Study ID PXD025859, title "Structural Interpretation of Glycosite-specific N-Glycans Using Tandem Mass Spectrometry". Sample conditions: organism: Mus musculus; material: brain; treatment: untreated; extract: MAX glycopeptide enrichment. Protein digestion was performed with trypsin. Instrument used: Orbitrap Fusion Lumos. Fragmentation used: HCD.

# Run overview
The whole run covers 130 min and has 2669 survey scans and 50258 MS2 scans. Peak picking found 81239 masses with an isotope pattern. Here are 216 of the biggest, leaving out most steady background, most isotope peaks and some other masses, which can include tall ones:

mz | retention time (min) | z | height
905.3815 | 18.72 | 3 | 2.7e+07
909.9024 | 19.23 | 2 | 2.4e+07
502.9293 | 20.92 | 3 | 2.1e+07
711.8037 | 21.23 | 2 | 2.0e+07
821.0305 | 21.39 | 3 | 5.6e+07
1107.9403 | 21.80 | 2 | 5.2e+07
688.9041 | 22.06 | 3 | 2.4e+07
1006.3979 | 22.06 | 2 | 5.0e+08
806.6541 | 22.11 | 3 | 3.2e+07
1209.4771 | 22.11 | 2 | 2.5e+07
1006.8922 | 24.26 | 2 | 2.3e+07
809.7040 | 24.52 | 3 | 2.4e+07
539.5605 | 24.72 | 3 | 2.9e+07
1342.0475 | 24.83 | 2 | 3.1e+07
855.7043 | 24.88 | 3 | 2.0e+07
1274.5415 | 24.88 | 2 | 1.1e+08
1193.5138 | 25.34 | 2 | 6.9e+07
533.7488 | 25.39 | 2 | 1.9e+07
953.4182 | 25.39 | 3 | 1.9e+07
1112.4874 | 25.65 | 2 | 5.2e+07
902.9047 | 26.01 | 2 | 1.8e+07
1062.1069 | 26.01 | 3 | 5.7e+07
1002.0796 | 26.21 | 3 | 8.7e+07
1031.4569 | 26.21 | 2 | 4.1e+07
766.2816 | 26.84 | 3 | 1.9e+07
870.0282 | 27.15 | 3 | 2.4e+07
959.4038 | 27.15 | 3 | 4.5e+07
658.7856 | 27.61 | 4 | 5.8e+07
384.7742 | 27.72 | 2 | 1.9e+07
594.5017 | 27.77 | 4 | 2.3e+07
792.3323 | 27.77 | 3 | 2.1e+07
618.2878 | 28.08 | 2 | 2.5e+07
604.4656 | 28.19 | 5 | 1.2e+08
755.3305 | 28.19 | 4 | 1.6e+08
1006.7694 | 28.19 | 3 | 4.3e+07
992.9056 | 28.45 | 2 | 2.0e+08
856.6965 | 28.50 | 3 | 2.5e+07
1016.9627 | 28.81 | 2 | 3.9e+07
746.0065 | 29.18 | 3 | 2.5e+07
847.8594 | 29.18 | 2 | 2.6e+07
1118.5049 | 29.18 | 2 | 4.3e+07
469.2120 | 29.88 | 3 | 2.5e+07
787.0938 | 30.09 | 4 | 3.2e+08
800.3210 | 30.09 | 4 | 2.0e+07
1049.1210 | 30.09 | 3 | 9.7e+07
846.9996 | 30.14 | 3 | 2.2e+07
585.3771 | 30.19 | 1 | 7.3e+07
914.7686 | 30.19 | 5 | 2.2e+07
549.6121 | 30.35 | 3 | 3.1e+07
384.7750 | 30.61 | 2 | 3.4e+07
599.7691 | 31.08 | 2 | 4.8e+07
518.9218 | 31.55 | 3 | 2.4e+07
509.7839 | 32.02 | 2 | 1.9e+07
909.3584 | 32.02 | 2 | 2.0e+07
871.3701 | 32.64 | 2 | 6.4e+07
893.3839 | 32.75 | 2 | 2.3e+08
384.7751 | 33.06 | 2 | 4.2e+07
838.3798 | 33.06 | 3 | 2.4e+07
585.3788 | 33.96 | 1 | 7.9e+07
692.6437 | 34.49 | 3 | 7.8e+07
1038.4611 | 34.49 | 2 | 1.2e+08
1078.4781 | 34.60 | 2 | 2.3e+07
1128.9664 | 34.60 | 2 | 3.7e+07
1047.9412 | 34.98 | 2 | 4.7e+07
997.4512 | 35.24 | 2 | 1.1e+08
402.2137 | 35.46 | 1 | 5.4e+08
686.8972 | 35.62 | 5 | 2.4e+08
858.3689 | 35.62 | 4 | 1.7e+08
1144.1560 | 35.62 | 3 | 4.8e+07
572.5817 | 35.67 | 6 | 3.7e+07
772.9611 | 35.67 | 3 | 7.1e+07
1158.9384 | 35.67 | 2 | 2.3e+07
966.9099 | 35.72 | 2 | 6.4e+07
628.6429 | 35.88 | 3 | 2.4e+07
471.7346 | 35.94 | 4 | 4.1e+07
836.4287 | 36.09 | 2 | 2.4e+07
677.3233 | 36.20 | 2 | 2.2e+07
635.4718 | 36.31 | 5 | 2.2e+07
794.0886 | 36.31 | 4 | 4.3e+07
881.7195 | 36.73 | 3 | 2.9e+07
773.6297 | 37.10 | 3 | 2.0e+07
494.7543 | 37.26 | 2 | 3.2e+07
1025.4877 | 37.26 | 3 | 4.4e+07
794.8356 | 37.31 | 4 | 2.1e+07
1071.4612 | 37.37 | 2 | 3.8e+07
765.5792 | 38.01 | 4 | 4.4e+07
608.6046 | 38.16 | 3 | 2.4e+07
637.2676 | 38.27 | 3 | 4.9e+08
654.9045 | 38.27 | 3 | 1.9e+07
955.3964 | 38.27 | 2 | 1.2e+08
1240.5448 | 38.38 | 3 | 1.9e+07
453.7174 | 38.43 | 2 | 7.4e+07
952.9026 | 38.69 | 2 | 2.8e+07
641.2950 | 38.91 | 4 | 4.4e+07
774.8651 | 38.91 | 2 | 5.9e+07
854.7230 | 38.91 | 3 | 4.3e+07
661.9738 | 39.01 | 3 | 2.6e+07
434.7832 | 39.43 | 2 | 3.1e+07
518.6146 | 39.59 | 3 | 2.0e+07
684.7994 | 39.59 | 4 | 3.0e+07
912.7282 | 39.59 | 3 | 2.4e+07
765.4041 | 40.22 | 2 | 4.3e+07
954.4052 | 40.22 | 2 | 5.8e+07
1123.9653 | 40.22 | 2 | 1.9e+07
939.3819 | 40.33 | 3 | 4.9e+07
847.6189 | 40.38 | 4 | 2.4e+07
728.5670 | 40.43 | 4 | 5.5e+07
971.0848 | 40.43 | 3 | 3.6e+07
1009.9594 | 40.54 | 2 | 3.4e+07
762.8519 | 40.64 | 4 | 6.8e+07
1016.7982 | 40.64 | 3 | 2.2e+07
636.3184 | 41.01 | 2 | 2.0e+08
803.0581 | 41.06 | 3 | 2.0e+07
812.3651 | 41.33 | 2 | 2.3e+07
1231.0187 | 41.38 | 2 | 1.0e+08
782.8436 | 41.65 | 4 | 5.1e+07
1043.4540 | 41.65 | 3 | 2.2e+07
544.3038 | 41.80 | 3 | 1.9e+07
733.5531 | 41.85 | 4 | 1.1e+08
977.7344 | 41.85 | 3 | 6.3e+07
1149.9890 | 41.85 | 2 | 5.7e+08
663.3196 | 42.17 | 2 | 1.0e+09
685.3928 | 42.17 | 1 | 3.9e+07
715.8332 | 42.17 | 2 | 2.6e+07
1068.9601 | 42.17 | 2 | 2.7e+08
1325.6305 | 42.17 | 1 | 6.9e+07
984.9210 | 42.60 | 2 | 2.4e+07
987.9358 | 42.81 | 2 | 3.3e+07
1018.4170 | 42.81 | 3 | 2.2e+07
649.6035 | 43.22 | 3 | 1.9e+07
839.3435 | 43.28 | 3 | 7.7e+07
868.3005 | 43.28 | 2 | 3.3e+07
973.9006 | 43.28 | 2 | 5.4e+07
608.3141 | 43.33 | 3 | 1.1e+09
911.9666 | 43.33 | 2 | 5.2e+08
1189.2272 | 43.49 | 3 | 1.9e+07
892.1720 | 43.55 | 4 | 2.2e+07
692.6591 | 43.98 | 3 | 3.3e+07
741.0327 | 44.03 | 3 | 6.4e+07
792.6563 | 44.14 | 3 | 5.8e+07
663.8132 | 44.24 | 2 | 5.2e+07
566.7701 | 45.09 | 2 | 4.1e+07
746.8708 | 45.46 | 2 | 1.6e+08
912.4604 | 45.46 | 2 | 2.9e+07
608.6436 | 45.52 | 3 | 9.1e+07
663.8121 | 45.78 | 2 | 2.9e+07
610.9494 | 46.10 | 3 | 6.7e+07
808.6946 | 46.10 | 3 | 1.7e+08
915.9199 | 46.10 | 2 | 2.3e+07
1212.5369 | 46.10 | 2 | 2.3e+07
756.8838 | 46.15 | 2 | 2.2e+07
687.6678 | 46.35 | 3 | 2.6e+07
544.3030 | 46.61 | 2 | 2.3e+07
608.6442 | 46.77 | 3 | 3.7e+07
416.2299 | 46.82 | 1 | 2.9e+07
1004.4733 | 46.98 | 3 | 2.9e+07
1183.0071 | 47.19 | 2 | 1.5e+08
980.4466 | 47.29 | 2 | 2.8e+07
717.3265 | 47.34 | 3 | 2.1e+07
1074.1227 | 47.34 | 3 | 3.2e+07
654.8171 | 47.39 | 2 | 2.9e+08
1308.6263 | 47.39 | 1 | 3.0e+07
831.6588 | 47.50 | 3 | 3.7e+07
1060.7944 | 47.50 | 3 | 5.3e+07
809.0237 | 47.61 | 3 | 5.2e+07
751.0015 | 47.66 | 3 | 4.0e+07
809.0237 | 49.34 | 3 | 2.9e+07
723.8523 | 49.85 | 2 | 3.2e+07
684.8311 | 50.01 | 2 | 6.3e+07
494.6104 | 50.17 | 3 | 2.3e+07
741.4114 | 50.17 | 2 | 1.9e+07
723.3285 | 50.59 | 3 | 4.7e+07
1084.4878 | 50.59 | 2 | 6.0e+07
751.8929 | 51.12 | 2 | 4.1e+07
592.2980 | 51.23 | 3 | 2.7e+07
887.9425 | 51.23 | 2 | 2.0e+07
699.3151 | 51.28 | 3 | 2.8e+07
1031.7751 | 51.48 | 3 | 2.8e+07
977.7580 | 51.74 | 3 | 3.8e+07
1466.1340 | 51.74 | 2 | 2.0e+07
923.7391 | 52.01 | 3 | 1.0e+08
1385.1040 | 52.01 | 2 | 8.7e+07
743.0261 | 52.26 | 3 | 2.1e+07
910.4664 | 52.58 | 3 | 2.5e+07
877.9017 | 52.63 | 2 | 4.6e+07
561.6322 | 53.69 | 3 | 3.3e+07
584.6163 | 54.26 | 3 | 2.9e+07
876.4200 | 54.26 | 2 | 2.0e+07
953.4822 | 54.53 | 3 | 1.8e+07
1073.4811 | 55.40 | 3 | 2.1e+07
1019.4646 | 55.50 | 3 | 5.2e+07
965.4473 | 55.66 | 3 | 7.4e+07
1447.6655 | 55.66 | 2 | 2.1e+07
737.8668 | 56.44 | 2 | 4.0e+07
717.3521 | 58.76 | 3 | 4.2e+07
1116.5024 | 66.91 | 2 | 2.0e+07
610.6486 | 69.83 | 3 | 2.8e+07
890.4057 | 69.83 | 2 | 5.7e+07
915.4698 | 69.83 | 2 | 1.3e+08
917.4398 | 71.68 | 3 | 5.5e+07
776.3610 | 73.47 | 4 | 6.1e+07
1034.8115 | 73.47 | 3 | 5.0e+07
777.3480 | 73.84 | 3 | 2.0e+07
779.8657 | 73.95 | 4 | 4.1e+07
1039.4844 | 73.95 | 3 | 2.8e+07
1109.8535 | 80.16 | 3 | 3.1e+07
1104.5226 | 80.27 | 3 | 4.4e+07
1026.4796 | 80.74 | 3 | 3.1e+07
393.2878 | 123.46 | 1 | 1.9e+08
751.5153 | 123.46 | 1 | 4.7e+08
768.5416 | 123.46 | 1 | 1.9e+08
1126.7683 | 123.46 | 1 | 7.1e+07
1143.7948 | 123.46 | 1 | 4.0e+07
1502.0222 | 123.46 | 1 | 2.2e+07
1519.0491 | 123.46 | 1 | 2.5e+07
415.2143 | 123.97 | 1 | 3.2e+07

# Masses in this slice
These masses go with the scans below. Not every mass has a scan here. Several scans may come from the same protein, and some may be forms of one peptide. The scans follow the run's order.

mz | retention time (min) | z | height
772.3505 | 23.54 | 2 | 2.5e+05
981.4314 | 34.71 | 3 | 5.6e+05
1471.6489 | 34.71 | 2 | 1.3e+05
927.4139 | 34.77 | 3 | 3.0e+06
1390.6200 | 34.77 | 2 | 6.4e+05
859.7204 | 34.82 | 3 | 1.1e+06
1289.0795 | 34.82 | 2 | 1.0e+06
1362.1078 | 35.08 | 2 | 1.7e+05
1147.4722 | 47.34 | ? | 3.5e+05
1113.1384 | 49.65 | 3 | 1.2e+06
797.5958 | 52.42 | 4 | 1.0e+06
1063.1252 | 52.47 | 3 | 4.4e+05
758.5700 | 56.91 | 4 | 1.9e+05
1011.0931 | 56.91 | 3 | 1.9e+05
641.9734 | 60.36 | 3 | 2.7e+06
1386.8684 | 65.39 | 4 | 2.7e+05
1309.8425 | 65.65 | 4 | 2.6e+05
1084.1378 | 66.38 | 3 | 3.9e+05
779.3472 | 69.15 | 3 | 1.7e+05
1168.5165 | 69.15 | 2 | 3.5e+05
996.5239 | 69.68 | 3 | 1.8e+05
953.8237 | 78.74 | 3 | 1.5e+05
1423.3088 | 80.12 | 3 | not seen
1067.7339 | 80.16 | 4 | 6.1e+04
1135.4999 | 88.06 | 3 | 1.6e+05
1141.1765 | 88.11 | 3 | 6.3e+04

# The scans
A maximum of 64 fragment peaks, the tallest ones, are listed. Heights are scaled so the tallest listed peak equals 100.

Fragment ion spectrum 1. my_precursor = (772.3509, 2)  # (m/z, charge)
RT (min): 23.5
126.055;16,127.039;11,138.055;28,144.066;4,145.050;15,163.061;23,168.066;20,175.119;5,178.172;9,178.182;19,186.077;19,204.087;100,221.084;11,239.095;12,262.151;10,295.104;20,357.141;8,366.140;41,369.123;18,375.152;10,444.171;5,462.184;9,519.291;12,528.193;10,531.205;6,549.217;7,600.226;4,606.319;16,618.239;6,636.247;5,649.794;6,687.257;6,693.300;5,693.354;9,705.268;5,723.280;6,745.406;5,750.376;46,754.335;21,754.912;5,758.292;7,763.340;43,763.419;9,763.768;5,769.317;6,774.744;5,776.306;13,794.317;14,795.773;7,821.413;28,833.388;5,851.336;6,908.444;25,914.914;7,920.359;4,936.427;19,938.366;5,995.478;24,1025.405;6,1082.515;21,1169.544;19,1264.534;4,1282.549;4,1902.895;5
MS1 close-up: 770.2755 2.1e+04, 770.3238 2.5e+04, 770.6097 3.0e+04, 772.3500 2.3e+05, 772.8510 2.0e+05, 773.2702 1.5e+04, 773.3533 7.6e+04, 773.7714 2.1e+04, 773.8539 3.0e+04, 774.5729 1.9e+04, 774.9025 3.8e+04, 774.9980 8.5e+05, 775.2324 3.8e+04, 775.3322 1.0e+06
Candidates, best first:
1. TGSESSSSAGSSGSLSR, probability 99%
From: cAMP-regulated phosphoprotein 21 (Arpp21, Q9DCB4)
Labelled peaks:
m/z 175.119: y1
m/z 262.151: y2
m/z 357.141: b4-H2O
m/z 375.152: b4
m/z 444.171: b5-H2O
m/z 462.184: b5
m/z 519.291: y5
m/z 531.205: b6-H2O
m/z 549.217: b6
m/z 606.319: y6
m/z 618.239: b7-H2O
m/z 636.247: b7
m/z 649.794: y14++
m/z 693.354: y7
m/z 705.268: b8-H2O
m/z 723.280: b8
m/z 750.376: y8
m/z 763.340: precursor-H2O++
m/z 776.306: b9-H2O
m/z 794.317: b9
m/z 821.413: y9
m/z 851.336: b10
m/z 908.444: y10
m/z 920.359: b11-H2O
m/z 938.366: b11
m/z 995.478: y11
m/z 1025.405: b12
m/z 1082.515: y12
m/z 1169.544: y13
m/z 1264.534: b15-H2O
m/z 1282.549: b15

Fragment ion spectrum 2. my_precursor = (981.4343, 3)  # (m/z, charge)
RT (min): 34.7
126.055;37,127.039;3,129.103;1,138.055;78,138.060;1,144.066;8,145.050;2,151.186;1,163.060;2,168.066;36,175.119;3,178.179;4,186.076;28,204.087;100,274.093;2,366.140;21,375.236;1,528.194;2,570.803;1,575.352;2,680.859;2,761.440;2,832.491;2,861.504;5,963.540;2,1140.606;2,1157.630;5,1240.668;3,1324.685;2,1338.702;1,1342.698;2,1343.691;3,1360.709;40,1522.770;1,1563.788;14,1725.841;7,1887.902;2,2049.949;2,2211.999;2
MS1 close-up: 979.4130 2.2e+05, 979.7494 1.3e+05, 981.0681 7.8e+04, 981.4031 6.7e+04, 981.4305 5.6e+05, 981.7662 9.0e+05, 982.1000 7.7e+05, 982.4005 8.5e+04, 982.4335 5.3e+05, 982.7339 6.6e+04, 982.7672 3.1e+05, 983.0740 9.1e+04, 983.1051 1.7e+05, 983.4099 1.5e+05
Candidates, best first:
1. NPNGTVTVISR with an N-glycan of about 1785 Da, composition not settled, probability 90%
From: Nectin-1 (Nectin1, Q9JKF6)
Labelled peaks:
m/z 138.055: HexNAc fragment oxonium
m/z 144.066: HexNAc fragment oxonium
m/z 168.066: HexNAc-2H2O oxonium
m/z 175.119: y1
m/z 186.076: HexNAc-H2O oxonium
m/z 204.087: HexNAc oxonium
m/z 366.140: HexHexNAc oxonium
m/z 375.236: y3
m/z 528.194: Hex2HexNAc oxonium
m/z 575.352: y5
m/z 680.859: Y1++
m/z 832.491: y8
m/z 1157.630: Y0
m/z 1360.709: Y1
m/z 1563.788: Y2
m/z 1725.841: Y3
m/z 1887.902: Y4
m/z 2049.949: Y5

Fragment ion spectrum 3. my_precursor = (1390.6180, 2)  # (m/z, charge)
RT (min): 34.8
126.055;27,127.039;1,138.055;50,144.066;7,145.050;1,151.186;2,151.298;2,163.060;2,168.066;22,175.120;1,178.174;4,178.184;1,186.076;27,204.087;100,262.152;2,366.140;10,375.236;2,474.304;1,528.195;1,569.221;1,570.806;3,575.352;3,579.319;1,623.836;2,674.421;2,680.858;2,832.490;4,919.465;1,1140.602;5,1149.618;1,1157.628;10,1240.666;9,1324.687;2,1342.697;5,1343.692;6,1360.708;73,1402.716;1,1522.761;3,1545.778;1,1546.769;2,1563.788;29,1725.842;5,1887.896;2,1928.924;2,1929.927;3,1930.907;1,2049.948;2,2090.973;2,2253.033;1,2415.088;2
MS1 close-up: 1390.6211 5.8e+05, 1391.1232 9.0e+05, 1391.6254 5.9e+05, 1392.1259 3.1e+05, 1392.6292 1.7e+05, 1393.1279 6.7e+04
Candidates, best first:
1. NPNGTVTVISR, glycosylated (about 1623 Da of glycan, composition uncertain), probability 90%
From: Nectin-1 (Nectin1, Q9JKF6)
Labelled peaks:
m/z 138.055: HexNAc fragment oxonium
m/z 144.066: HexNAc fragment oxonium
m/z 168.066: HexNAc-2H2O oxonium
m/z 175.120: y1
m/z 186.076: HexNAc-H2O oxonium
m/z 204.087: HexNAc oxonium
m/z 262.152: y2
m/z 366.140: HexHexNAc oxonium
m/z 375.236: y3
m/z 474.304: y4
m/z 528.195: Hex2HexNAc oxonium
m/z 575.352: y5
m/z 579.319: Y0++
m/z 674.421: y6
m/z 680.858: Y1++
m/z 832.490: y8
m/z 1157.628: Y0
m/z 1360.708: Y1
m/z 1563.788: Y2
m/z 1725.842: Y3
m/z 1887.896: Y4
m/z 2049.948: Y5

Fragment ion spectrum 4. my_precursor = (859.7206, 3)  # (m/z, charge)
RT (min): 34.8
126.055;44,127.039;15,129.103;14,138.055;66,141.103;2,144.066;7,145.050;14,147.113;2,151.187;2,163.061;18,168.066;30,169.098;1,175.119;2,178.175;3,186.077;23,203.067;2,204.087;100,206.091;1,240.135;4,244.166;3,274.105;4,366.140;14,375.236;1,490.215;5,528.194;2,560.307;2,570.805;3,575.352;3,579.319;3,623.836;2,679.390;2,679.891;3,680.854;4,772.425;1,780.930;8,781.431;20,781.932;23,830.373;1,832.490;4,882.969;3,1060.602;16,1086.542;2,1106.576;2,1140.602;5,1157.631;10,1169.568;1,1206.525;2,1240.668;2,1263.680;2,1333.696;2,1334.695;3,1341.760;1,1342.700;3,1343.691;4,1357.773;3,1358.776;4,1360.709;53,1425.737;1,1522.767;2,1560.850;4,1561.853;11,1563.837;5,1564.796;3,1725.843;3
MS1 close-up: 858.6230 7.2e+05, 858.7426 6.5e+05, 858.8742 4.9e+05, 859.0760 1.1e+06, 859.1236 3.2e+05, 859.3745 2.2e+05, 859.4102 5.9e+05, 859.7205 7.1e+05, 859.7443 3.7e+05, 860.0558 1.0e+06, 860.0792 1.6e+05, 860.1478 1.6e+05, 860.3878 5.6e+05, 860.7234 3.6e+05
Candidates, best first:
1. NPN[Glycan:HexNAc3Hex5]GTVTVISR, probability 90%
From: Nectin-1 (Nectin1, Q9JKF6)
Labelled peaks:
m/z 138.055: HexNAc fragment oxonium
m/z 144.066: HexNAc fragment oxonium
m/z 168.066: HexNAc-2H2O oxonium
m/z 175.119: y1
m/z 186.077: HexNAc-H2O oxonium
m/z 204.087: HexNAc oxonium
m/z 366.140: HexHexNAc oxonium
m/z 375.236: y3
m/z 528.194: Hex2HexNAc oxonium
m/z 575.352: y5
m/z 579.319: Y0++
m/z 680.854: Y1++
m/z 832.490: y8
m/z 1157.631: Y0
m/z 1360.709: Y1
m/z 1725.843: Y3

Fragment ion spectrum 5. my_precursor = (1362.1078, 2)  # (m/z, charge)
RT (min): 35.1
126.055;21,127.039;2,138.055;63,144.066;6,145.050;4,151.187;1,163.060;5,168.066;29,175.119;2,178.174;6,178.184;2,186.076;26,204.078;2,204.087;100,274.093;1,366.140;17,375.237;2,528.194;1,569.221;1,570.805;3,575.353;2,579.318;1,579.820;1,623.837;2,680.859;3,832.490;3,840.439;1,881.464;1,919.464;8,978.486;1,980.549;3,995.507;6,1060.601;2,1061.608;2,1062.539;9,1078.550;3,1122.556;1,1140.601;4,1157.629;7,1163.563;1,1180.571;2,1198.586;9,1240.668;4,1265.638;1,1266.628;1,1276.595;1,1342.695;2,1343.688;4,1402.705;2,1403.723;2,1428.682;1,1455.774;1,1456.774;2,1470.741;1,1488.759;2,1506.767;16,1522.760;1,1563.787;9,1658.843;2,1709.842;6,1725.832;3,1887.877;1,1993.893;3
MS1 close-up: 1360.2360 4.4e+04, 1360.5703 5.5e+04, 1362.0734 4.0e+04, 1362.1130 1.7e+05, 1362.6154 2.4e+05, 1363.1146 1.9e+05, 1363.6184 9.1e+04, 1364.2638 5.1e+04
Candidates, best first:
1. NPNGTVTVISR plus an N-glycan near 1566 Da; its composition is open, probability 90%
From: Nectin-1 (Nectin1, Q9JKF6)
Labelled peaks:
m/z 138.055: HexNAc fragment oxonium
m/z 144.066: HexNAc fragment oxonium
m/z 168.066: HexNAc-2H2O oxonium
m/z 175.119: y1
m/z 186.076: HexNAc-H2O oxonium
m/z 204.087: HexNAc oxonium
m/z 366.140: HexHexNAc oxonium
m/z 375.237: y3
m/z 528.194: Hex2HexNAc oxonium
m/z 575.353: y5
m/z 579.318: Y0++
m/z 579.820: Y0++ M+1
m/z 680.859: Y1++
m/z 832.490: y8
m/z 1157.629: Y0
m/z 1506.767: Y1+Fuc
m/z 1563.787: Y2
m/z 1709.842: Y2+Fuc
m/z 1725.832: Y3
m/z 1887.877: Y4

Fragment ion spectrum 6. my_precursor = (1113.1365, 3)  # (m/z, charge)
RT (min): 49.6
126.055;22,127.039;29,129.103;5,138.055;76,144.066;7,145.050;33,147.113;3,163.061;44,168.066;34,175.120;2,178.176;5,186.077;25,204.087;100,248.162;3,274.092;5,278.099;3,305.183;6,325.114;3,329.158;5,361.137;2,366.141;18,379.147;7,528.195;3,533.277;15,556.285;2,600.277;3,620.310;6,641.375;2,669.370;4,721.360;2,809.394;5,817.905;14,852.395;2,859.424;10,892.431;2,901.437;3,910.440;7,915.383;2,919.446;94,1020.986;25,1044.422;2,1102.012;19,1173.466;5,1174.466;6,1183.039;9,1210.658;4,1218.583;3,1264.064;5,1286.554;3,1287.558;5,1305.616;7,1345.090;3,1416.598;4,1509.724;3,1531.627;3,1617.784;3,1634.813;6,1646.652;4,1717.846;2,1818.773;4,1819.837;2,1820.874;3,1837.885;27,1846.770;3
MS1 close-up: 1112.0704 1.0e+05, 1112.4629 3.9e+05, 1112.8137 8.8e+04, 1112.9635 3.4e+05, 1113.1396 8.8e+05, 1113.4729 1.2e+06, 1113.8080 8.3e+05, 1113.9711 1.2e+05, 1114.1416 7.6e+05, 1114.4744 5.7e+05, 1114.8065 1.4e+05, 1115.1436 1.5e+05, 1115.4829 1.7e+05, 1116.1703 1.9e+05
Candidates, best first:
1. RGDLNINMTSPMGTK plus an N-glycan near 1703 Da; its composition is open, probability 90%
From: Neuroendocrine convertase 2 (Pcsk2, P21661)
Labelled peaks:
m/z 129.103: y1-H2O
m/z 138.055: HexNAc fragment oxonium
m/z 144.066: HexNAc fragment oxonium
m/z 147.113: y1
m/z 168.066: HexNAc-2H2O oxonium
m/z 186.077: HexNAc-H2O oxonium
m/z 204.087: HexNAc oxonium
m/z 248.162: y2
m/z 305.183: y3
m/z 329.158: b3
m/z 366.141: HexHexNAc oxonium
m/z 528.195: Hex2HexNAc oxonium
m/z 533.277: y5
m/z 556.285: b5
m/z 620.310: y6
m/z 641.375: a6
m/z 669.370: b6
m/z 721.360: y7
m/z 817.905: Y0++
m/z 852.395: y8
m/z 919.446: Y1++
m/z 1020.986: Y2++
m/z 1102.012: Y3++
m/z 1183.039: Y4++
m/z 1264.064: Y5++
m/z 1634.813: Y0
m/z 1837.885: Y1

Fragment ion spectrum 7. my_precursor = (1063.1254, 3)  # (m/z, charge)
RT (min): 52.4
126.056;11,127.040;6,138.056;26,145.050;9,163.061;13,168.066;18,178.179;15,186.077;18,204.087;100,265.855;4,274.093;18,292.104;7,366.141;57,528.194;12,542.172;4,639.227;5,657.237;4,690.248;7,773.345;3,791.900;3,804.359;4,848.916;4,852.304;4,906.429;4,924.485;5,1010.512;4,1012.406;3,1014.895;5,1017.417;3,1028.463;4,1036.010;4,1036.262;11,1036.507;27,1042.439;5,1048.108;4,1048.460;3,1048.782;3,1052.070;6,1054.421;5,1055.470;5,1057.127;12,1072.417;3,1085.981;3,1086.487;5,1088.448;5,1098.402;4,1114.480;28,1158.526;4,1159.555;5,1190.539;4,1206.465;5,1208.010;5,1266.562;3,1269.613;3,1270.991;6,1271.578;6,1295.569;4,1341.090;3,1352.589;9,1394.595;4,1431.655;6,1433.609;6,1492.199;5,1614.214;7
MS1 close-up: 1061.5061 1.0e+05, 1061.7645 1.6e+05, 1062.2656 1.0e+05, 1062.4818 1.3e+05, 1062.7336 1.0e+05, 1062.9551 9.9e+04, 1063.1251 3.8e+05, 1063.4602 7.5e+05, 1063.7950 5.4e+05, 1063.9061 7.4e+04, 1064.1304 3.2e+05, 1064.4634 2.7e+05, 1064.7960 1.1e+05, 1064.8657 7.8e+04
Candidates, best first:
1. REDKEDEDDEDDDVSHVDEEDVLGVQR, probability 90%
From: Peroxisomal membrane protein PEX14 (Pex14, Q9R0A0)
Labelled peaks:
m/z 773.345: b6
m/z 848.916: y15++
m/z 906.429: y16++
m/z 1014.895: b17++
m/z 1017.417: b8
m/z 1028.463: y18++
m/z 1057.127: precursor-H2O+++
m/z 1072.417: b18++
m/z 1085.981: y19++
m/z 1086.487: y19++ M+1
m/z 1159.555: y10
m/z 1208.010: y21++

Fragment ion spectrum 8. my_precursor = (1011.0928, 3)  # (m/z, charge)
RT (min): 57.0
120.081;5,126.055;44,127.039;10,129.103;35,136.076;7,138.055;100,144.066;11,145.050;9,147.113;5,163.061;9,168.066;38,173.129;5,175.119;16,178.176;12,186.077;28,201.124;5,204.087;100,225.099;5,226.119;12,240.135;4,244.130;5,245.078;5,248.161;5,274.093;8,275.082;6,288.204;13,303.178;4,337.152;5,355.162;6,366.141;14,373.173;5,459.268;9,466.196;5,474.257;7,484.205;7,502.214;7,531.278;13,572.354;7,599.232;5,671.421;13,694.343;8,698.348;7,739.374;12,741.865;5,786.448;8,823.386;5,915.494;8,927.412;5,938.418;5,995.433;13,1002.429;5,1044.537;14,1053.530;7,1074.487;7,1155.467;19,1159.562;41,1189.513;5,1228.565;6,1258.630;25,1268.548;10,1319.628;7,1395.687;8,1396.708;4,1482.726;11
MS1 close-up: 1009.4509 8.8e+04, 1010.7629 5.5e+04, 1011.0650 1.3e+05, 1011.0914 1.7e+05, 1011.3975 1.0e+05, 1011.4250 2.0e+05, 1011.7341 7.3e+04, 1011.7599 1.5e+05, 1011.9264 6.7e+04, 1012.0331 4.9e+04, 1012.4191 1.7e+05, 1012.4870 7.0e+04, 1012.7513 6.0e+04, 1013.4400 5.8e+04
Candidates, best first:
1. EDKEDEDDEDDDVSHVDEEDVLGVQR, probability 99%
From: Peroxisomal membrane protein PEX14 (Pex14, Q9R0A0)
Labelled peaks:
m/z 175.119: y1
m/z 245.078: b2
m/z 303.178: y2
m/z 355.162: b3-H2O
m/z 373.173: b3
m/z 459.268: y4
m/z 484.205: b4-H2O
m/z 502.214: b4
m/z 572.354: y5
m/z 599.232: b5-H2O
m/z 671.421: y6
m/z 698.348: y12++
m/z 741.865: y13++
m/z 786.448: y7
m/z 915.494: y8
m/z 1044.537: y9
m/z 1159.562: y10
m/z 1258.630: y11
m/z 1395.687: y12
m/z 1482.726: y13

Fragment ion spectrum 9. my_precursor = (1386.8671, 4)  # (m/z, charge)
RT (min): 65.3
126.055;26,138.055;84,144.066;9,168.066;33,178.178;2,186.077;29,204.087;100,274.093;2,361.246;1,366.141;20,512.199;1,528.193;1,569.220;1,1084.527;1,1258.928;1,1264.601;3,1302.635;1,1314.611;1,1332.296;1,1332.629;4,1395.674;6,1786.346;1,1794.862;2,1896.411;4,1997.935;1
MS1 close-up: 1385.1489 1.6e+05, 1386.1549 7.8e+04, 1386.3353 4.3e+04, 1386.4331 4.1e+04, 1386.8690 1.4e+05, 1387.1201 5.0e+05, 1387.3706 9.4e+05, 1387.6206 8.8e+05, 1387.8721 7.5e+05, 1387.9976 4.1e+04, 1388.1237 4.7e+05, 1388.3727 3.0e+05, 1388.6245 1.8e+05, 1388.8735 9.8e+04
Candidates, best first: none found

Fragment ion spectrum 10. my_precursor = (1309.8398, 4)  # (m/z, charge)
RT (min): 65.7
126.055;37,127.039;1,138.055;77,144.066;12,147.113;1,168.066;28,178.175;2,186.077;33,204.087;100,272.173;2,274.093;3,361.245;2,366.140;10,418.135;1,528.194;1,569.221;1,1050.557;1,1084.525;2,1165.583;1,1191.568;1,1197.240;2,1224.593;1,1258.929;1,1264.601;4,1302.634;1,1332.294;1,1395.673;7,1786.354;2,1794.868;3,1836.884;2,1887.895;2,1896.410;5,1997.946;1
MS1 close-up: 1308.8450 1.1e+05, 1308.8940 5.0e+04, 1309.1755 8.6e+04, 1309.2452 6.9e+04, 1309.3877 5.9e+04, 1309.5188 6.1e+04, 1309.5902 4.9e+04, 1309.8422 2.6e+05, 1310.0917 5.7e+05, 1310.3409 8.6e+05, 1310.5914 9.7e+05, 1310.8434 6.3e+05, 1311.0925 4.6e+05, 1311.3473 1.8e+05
Candidates, best first: not identified

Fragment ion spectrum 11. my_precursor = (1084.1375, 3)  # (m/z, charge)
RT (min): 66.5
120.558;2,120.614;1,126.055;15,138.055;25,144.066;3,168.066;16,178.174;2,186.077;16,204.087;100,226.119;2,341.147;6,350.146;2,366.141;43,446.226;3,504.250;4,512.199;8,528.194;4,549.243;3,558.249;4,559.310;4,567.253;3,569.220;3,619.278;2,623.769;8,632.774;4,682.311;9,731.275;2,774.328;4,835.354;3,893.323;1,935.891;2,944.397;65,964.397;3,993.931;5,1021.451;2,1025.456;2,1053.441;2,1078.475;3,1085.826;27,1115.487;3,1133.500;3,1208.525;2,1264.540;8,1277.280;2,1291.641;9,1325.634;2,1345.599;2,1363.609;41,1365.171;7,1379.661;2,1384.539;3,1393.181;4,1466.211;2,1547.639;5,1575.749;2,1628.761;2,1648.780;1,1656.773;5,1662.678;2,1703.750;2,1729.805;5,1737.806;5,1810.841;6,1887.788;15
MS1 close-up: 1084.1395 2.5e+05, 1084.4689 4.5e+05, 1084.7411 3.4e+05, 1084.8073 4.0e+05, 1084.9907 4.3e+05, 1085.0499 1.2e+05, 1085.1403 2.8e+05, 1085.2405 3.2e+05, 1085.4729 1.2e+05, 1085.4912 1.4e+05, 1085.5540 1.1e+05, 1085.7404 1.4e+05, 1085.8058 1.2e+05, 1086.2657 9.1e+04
Candidates, best first:
1. DAGVKEEETSSMVPQDPEDELETDDPEMK, probability 90%
From: Calcium/calmodulin-dependent protein kinase type IV (Camk4, P08414)
Labelled peaks:
m/z 341.147: internal PQD
m/z 504.250: y4
m/z 558.249: b11-H2O++
m/z 567.253: b11++
m/z 619.278: y5
m/z 623.769: b12-H2O++
m/z 632.774: b12++
m/z 682.311: b13++
m/z 774.328: y13++
m/z 835.354: y7
m/z 935.891: y16-NH3++
m/z 944.397: y16++
m/z 964.397: y8
m/z 993.931: y17++
m/z 1115.487: b11-H2O
m/z 1133.500: b11
m/z 1208.525: b22++
m/z 1264.540: b12
m/z 1345.599: b13-H2O
m/z 1363.609: b13
m/z 1547.639: y13
m/z 1662.678: y14
m/z 1703.750: b16
m/z 1887.788: y16

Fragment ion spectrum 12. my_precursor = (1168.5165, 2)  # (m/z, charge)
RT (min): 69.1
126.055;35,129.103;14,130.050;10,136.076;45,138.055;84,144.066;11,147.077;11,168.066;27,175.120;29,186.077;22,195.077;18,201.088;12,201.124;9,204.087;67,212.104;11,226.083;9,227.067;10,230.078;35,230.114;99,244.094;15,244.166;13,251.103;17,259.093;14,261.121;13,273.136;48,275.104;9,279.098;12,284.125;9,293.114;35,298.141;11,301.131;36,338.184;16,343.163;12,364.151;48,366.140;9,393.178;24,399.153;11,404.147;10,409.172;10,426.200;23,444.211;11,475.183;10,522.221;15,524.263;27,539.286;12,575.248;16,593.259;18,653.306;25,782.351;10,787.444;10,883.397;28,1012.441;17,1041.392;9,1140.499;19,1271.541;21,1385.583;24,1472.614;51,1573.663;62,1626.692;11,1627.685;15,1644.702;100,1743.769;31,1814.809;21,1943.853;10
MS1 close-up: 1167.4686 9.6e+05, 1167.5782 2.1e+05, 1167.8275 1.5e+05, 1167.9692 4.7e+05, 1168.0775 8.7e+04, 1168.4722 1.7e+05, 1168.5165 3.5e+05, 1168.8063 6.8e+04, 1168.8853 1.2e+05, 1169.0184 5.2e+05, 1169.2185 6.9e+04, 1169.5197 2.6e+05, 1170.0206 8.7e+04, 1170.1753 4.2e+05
Candidates, best first:
1. TQYEAVATSNMQETEEWYR, probability 99%
From: Glial fibrillary acidic protein (Gfap, P03995)
Labelled peaks:
m/z 136.076: immonium Y
m/z 175.120: y1
m/z 201.088: internal EA
m/z 212.104: b2-H2O
m/z 230.114: b2
m/z 259.093: internal EE
m/z 275.104: internal YE-H2O
m/z 293.114: internal YE
m/z 338.184: y2
m/z 364.151: internal YEA
m/z 393.178: b3
m/z 522.221: b4
m/z 524.263: y3
m/z 575.248: b5-H2O
m/z 593.259: b5
m/z 653.306: y4
m/z 782.351: y5
m/z 883.397: y6
m/z 1012.441: y7
m/z 1140.499: y8
m/z 1271.541: y9
m/z 1385.583: y10
m/z 1472.614: y11
m/z 1573.663: y12
m/z 1626.692: y13-H2O
m/z 1627.685: y13-NH3
m/z 1644.702: y13
m/z 1743.769: y14
m/z 1814.809: y15
m/z 1943.853: y16

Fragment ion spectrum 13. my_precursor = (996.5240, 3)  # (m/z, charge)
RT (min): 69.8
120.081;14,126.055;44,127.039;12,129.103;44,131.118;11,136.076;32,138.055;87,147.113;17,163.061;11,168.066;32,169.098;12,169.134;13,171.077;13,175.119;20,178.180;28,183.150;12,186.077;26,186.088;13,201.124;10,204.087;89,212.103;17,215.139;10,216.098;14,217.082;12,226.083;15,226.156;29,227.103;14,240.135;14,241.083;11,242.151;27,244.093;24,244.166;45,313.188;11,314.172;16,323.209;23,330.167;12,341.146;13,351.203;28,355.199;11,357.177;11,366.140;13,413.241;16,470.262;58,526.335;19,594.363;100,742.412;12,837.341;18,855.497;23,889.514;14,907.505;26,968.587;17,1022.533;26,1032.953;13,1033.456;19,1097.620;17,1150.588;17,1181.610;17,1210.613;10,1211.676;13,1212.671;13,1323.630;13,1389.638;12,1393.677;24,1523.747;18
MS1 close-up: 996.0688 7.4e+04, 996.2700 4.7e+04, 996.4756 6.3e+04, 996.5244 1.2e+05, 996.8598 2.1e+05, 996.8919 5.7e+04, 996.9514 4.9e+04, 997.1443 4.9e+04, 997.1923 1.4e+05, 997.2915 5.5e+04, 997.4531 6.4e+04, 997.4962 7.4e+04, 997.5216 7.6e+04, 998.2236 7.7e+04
Candidates, best first:
1. KQVAVSELLENVGQVNEQDGGAQPGPVPK, probability 90%
From: Wolframin (Wfs1, P56695)
Labelled peaks:
m/z 129.103: y1-H2O
m/z 147.113: y1
m/z 186.088: internal GGA
m/z 226.156: y2-H2O
m/z 240.135: b2-NH3
m/z 244.166: y2
m/z 330.167: internal SEL
m/z 351.203: internal PGPV
m/z 357.177: internal LEN
m/z 470.262: internal LLEN
m/z 526.335: b5
m/z 594.363: y6
m/z 742.412: b7
m/z 855.497: b8
m/z 907.505: y10
m/z 968.587: b9
m/z 1022.533: y11
m/z 1097.620: b10
m/z 1150.588: y12
m/z 1211.676: b11
m/z 1212.671: b11 M+1
m/z 1393.677: y14

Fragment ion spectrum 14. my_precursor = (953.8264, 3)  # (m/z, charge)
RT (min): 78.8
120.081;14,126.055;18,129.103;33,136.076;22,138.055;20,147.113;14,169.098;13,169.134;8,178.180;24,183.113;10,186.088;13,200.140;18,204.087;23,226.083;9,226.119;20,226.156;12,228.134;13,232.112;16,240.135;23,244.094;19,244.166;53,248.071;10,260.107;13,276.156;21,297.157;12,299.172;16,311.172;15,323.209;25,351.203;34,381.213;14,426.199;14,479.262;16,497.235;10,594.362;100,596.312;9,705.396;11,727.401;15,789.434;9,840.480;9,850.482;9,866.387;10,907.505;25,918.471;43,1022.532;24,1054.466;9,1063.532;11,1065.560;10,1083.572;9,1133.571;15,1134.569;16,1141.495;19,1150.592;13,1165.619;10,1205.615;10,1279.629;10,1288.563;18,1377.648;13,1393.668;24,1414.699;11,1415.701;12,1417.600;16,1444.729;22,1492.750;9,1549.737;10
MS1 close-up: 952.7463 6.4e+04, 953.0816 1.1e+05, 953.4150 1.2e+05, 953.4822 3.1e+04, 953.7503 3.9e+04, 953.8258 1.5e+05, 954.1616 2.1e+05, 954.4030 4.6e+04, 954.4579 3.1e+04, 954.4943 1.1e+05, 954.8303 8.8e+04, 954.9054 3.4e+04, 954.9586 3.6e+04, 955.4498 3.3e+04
Relative to scan 13, the neutral mass is about 128.09 Da lighter. The peaks in common include that scan's y1, y2, y6, y10, y11, y12 and y14. Moved by the same mass: that scan's b8 to 727.401 (b7 here), b9 to 840.480 (b8 here), b11 to 1083.572 (b10 here).
Candidates, best first:
1. QVAVSELLENVGQVNEQDGGAQPGPVPK, probability 99%
From: Wolframin (Wfs1, P56695)
Labelled peaks:
m/z 129.103: y1-H2O
m/z 147.113: y1
m/z 186.088: internal GGA
m/z 200.140: a2
m/z 226.156: y2-H2O
m/z 228.134: b2
m/z 244.166: y2
m/z 297.157: internal AQP
m/z 299.172: b3
m/z 351.203: internal PGPV
m/z 381.213: b4-NH3
m/z 594.362: y6
m/z 596.312: b6-H2O
m/z 705.396: y7-NH3
m/z 727.401: b7
m/z 840.480: b8
m/z 850.482: y9
m/z 907.505: y10
m/z 1022.532: y11
m/z 1065.560: b10-H2O
m/z 1083.572: b10
m/z 1133.571: y12-NH3
m/z 1134.569: y12-NH3 M+1
m/z 1150.592: y12
m/z 1165.619: b11-NH3
m/z 1279.629: y13
m/z 1393.668: y14
m/z 1492.750: y15

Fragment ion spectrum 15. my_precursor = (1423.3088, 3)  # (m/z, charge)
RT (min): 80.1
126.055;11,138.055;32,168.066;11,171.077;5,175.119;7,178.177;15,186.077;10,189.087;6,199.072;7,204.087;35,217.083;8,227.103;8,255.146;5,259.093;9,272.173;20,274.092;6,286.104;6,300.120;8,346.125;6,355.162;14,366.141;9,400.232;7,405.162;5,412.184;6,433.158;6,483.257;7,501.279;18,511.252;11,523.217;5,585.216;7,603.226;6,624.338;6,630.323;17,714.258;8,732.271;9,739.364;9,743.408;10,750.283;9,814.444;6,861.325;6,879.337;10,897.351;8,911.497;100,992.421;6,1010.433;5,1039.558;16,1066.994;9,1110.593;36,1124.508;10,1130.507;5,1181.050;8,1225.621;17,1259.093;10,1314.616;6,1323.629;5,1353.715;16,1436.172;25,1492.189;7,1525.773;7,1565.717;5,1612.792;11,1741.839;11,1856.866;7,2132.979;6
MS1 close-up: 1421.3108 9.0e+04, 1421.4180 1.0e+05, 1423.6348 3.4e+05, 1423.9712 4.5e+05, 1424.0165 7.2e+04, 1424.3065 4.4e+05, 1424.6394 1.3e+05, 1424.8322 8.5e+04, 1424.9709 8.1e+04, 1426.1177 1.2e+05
Candidates, best first:
1. TSESSEEFLEEEPEQGVIDFEDESGDKDAQPALETQPR, probability 99%
From: Soluble lamin-associated protein of 75 kDa (Fam169a, Q5XG69)
Labelled peaks:
m/z 171.077: b2-H2O
m/z 175.119: y1
m/z 189.087: b2
m/z 199.072: internal SE-H2O
m/z 217.083: internal SE
m/z 227.103: internal EP
m/z 255.146: y2-NH3
m/z 259.093: internal EE
m/z 272.173: y2
m/z 300.120: b3-H2O
m/z 346.125: internal SEE
m/z 355.162: internal PEQ
m/z 400.232: y3
m/z 405.162: b4
m/z 412.184: internal PEQG
m/z 433.158: internal ESSE
m/z 501.279: y4
m/z 511.252: internal PEQGV
m/z 603.226: b6-H2O
m/z 624.338: internal PEQGVI
m/z 630.323: y5
m/z 732.271: b7-H2O
m/z 743.408: y6
m/z 750.283: b7
m/z 814.444: y7
m/z 879.337: b8-H2O
m/z 897.351: b8
m/z 911.497: y8
m/z 992.421: b9-H2O
m/z 1010.433: b9
m/z 1039.558: y9
m/z 1066.994: y19++
m/z 1110.593: y10
m/z 1124.508: y20++
m/z 1181.050: y21++
m/z 1225.621: y11
m/z 1259.093: y23++
m/z 1314.616: y24-NH3++
m/z 1353.715: y12
m/z 1436.172: y26++
m/z 1492.189: y27-NH3++
m/z 1525.773: y14
m/z 1612.792: y15
m/z 1741.839: y16
m/z 1856.866: y17
m/z 2132.979: y19

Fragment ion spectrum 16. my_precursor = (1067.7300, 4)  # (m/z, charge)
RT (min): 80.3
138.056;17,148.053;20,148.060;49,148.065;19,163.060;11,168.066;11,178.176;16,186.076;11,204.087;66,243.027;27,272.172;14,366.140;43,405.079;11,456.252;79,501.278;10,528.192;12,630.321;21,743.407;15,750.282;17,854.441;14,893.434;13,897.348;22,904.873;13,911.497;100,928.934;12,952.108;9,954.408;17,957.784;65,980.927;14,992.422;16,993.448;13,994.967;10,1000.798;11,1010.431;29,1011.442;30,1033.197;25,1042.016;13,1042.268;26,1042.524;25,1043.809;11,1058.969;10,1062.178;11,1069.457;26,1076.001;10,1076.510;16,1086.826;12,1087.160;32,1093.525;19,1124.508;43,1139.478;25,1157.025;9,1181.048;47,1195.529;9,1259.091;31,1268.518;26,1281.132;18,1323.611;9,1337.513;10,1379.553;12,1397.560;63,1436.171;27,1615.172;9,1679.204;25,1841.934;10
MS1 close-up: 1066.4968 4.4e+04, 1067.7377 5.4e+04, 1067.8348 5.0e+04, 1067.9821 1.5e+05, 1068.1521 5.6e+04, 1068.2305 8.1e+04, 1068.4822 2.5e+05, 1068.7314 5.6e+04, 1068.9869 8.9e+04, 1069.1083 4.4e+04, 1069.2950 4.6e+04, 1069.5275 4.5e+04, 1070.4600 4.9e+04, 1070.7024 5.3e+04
The same neutral mass as scan 15, at another charge and at about the same time. Shared peaks include scan 15's y4, y5, y6, y8, y20++, y21++, y23++ and y26++.
Candidates, best first:
1. TSESSEEFLEEEPEQGVIDFEDESGDKDAQPALETQPR, probability 90%
From: Soluble lamin-associated protein of 75 kDa (Fam169a, Q5XG69)
Labelled peaks:
m/z 272.172: y2
m/z 456.252: y8++
m/z 501.278: y4
m/z 630.321: y5
m/z 743.407: y6
m/z 750.282: b7
m/z 897.348: b8
m/z 911.497: y8
m/z 928.934: y17++
m/z 957.784: y26+++
m/z 992.422: b9-H2O
m/z 993.448: y18++
m/z 1000.798: y27+++
m/z 1010.431: b9
m/z 1011.442: b9 M+1
m/z 1043.809: y28+++
m/z 1086.826: y29+++
m/z 1087.160: y29+++ M+1
m/z 1124.508: y20++
m/z 1139.478: b10
m/z 1181.048: y21++
m/z 1259.091: y23++
m/z 1268.518: b11
m/z 1379.553: b12-H2O
m/z 1397.560: b12
m/z 1436.171: y26++
m/z 1615.172: b29++
m/z 1679.204: b30++

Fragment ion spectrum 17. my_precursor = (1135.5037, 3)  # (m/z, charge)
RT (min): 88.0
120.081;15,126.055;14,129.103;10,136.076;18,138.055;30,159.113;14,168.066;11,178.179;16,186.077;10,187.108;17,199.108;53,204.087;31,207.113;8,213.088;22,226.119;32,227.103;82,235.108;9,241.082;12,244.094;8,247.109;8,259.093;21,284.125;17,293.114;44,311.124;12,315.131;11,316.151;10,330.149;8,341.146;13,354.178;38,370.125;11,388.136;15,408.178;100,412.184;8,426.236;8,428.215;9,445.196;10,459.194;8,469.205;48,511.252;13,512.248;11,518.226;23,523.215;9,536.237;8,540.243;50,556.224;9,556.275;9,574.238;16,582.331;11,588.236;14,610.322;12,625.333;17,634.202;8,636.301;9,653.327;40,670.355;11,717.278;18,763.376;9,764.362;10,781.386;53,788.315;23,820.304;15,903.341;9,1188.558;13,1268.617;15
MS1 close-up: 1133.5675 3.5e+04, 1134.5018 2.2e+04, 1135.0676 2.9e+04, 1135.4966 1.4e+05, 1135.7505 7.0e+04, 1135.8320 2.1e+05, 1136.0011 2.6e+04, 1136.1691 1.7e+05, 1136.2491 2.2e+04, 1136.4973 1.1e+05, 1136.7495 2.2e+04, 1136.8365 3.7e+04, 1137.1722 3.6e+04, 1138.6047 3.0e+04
Candidates, best first:
1. SVEEEMDPMTEEEAPDAGLGVPQQDAIQPEY, probability 90%
From: Calcium/calmodulin-dependent protein kinase type IV (Camk4, P08414)
Labelled peaks:
m/z 136.076: immonium Y
m/z 159.113: a2
m/z 187.108: b2
m/z 244.094: internal DAG
m/z 284.125: internal APD
m/z 293.114: y2-H2O
m/z 311.124: y2
m/z 315.131: internal QDA
m/z 316.151: b3
m/z 330.149: internal PMT
m/z 341.146: internal PDAG
m/z 354.178: internal PQQ
m/z 370.125: internal EEE-H2O
m/z 388.136: internal EEE
m/z 408.178: y3
m/z 428.215: internal QDAI
m/z 445.196: b4
m/z 459.194: internal PMTE
m/z 469.205: internal PQQD
m/z 511.252: internal PDAGLG
m/z 518.226: y4-H2O
m/z 536.237: y4
m/z 540.243: internal PQQDA
m/z 556.224: b5-H2O
m/z 574.238: b5
m/z 588.236: internal PMTEE
m/z 653.327: internal PQQDAI
m/z 717.278: internal PMTEEE
m/z 820.304: b7
m/z 1188.558: y10

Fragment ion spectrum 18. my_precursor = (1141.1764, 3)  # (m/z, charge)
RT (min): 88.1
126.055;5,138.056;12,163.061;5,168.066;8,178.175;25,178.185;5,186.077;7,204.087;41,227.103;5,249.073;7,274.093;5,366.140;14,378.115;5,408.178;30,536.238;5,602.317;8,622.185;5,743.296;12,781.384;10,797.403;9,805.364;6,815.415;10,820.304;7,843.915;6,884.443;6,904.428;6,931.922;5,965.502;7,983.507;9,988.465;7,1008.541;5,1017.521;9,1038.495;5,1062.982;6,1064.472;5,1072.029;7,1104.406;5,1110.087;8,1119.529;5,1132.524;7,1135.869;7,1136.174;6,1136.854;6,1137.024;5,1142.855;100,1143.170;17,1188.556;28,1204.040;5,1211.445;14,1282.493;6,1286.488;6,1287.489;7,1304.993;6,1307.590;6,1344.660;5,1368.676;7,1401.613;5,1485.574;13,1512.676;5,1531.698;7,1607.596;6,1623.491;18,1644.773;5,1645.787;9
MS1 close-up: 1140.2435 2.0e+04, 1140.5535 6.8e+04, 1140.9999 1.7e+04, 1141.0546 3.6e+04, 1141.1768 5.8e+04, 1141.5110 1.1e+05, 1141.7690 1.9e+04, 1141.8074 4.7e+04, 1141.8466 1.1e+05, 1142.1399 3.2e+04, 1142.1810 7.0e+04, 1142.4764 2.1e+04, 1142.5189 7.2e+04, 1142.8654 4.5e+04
Candidates, best first:
1. SVEEEMDPM[Oxidation]TEEEAPDAGLGVPQQDAIQPEY with an M+1 precursor, probability 55%
From: Calcium/calmodulin-dependent protein kinase type IV (Camk4, P08414), if the peptide is right
Labelled peaks:
m/z 408.178: y3
m/z 536.238: y4
m/z 820.304: b7
m/z 1188.556: y10
m/z 1344.660: y12

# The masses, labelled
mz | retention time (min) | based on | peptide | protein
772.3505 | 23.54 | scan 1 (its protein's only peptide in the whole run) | TGSESSSSAGSSGSLSR | Arpp21 (rests on one peptide)
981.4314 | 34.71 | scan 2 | NPNGTVTVISR with an N-glycan of about 1785 Da, composition not settled | Nectin1
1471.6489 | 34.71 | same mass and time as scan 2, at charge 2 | NPNGTVTVISR, glycosylated (about 1785 Da of glycan, composition uncertain) | Nectin1
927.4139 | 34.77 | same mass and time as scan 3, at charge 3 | NPNGTVTVISR with an N-glycan of about 1623 Da, composition not settled | Nectin1
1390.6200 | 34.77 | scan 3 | NPNGTVTVISR with an N-glycan of about 1623 Da, composition not settled | Nectin1
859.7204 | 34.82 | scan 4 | NPN[Glycan:HexNAc3Hex5]GTVTVISR | Nectin1
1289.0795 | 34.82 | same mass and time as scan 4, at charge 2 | NPN[Glycan:HexNAc3Hex5]GTVTVISR | Nectin1
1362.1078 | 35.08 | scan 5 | NPNGTVTVISR, glycosylated (about 1566 Da of glycan, composition uncertain) | Nectin1
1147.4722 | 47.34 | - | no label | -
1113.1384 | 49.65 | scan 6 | RGDLNINMTSPMGTK plus an N-glycan near 1703 Da; its composition is open | Pcsk2
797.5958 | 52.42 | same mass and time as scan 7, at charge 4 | REDKEDEDDEDDDVSHVDEEDVLGVQR | Pex14
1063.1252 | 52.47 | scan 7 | REDKEDEDDEDDDVSHVDEEDVLGVQR | Pex14
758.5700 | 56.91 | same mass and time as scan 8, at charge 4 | EDKEDEDDEDDDVSHVDEEDVLGVQR | Pex14
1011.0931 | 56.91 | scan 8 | EDKEDEDDEDDDVSHVDEEDVLGVQR | Pex14
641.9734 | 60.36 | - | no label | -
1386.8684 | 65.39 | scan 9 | no label | -
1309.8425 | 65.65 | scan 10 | no label | -
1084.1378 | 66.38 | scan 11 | DAGVKEEETSSMVPQDPEDELETDDPEMK | Camk4
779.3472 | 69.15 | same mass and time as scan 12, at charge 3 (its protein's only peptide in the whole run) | TQYEAVATSNMQETEEWYR | Gfap (rests on one peptide)
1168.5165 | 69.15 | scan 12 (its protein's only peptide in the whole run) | TQYEAVATSNMQETEEWYR | Gfap (rests on one peptide)
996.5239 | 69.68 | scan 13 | KQVAVSELLENVGQVNEQDGGAQPGPVPK | Wfs1
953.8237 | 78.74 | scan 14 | QVAVSELLENVGQVNEQDGGAQPGPVPK | Wfs1
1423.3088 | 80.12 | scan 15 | TSESSEEFLEEEPEQGVIDFEDESGDKDAQPALETQPR | Fam169a
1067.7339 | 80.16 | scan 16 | TSESSEEFLEEEPEQGVIDFEDESGDKDAQPALETQPR | Fam169a
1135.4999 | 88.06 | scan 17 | SVEEEMDPMTEEEAPDAGLGVPQQDAIQPEY | Camk4
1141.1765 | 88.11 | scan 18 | SVEEEMDPM[Oxidation]TEEEAPDAGLGVPQQDAIQPEY with an M+1 precursor (uncertain) | Camk4, if the peptide is right

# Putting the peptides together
- Scans 7 and 8: 2 peptides of Peroxisomal membrane protein PEX14 (Pex14, Q9R0A0). These scans cover residues 320-346 of its 376 residues.
- Scans 11 and 17: 2 peptides of Calcium/calmodulin-dependent protein kinase type IV (Camk4, P08414). These scans cover residues 402-430 and 439-469 of its 469 residues. Scan 18 may belong here too.
- Scans 13 and 14: 2 peptides of Wolframin (Wfs1, P56695). These scans cover residues 194-222 of its 890 residues.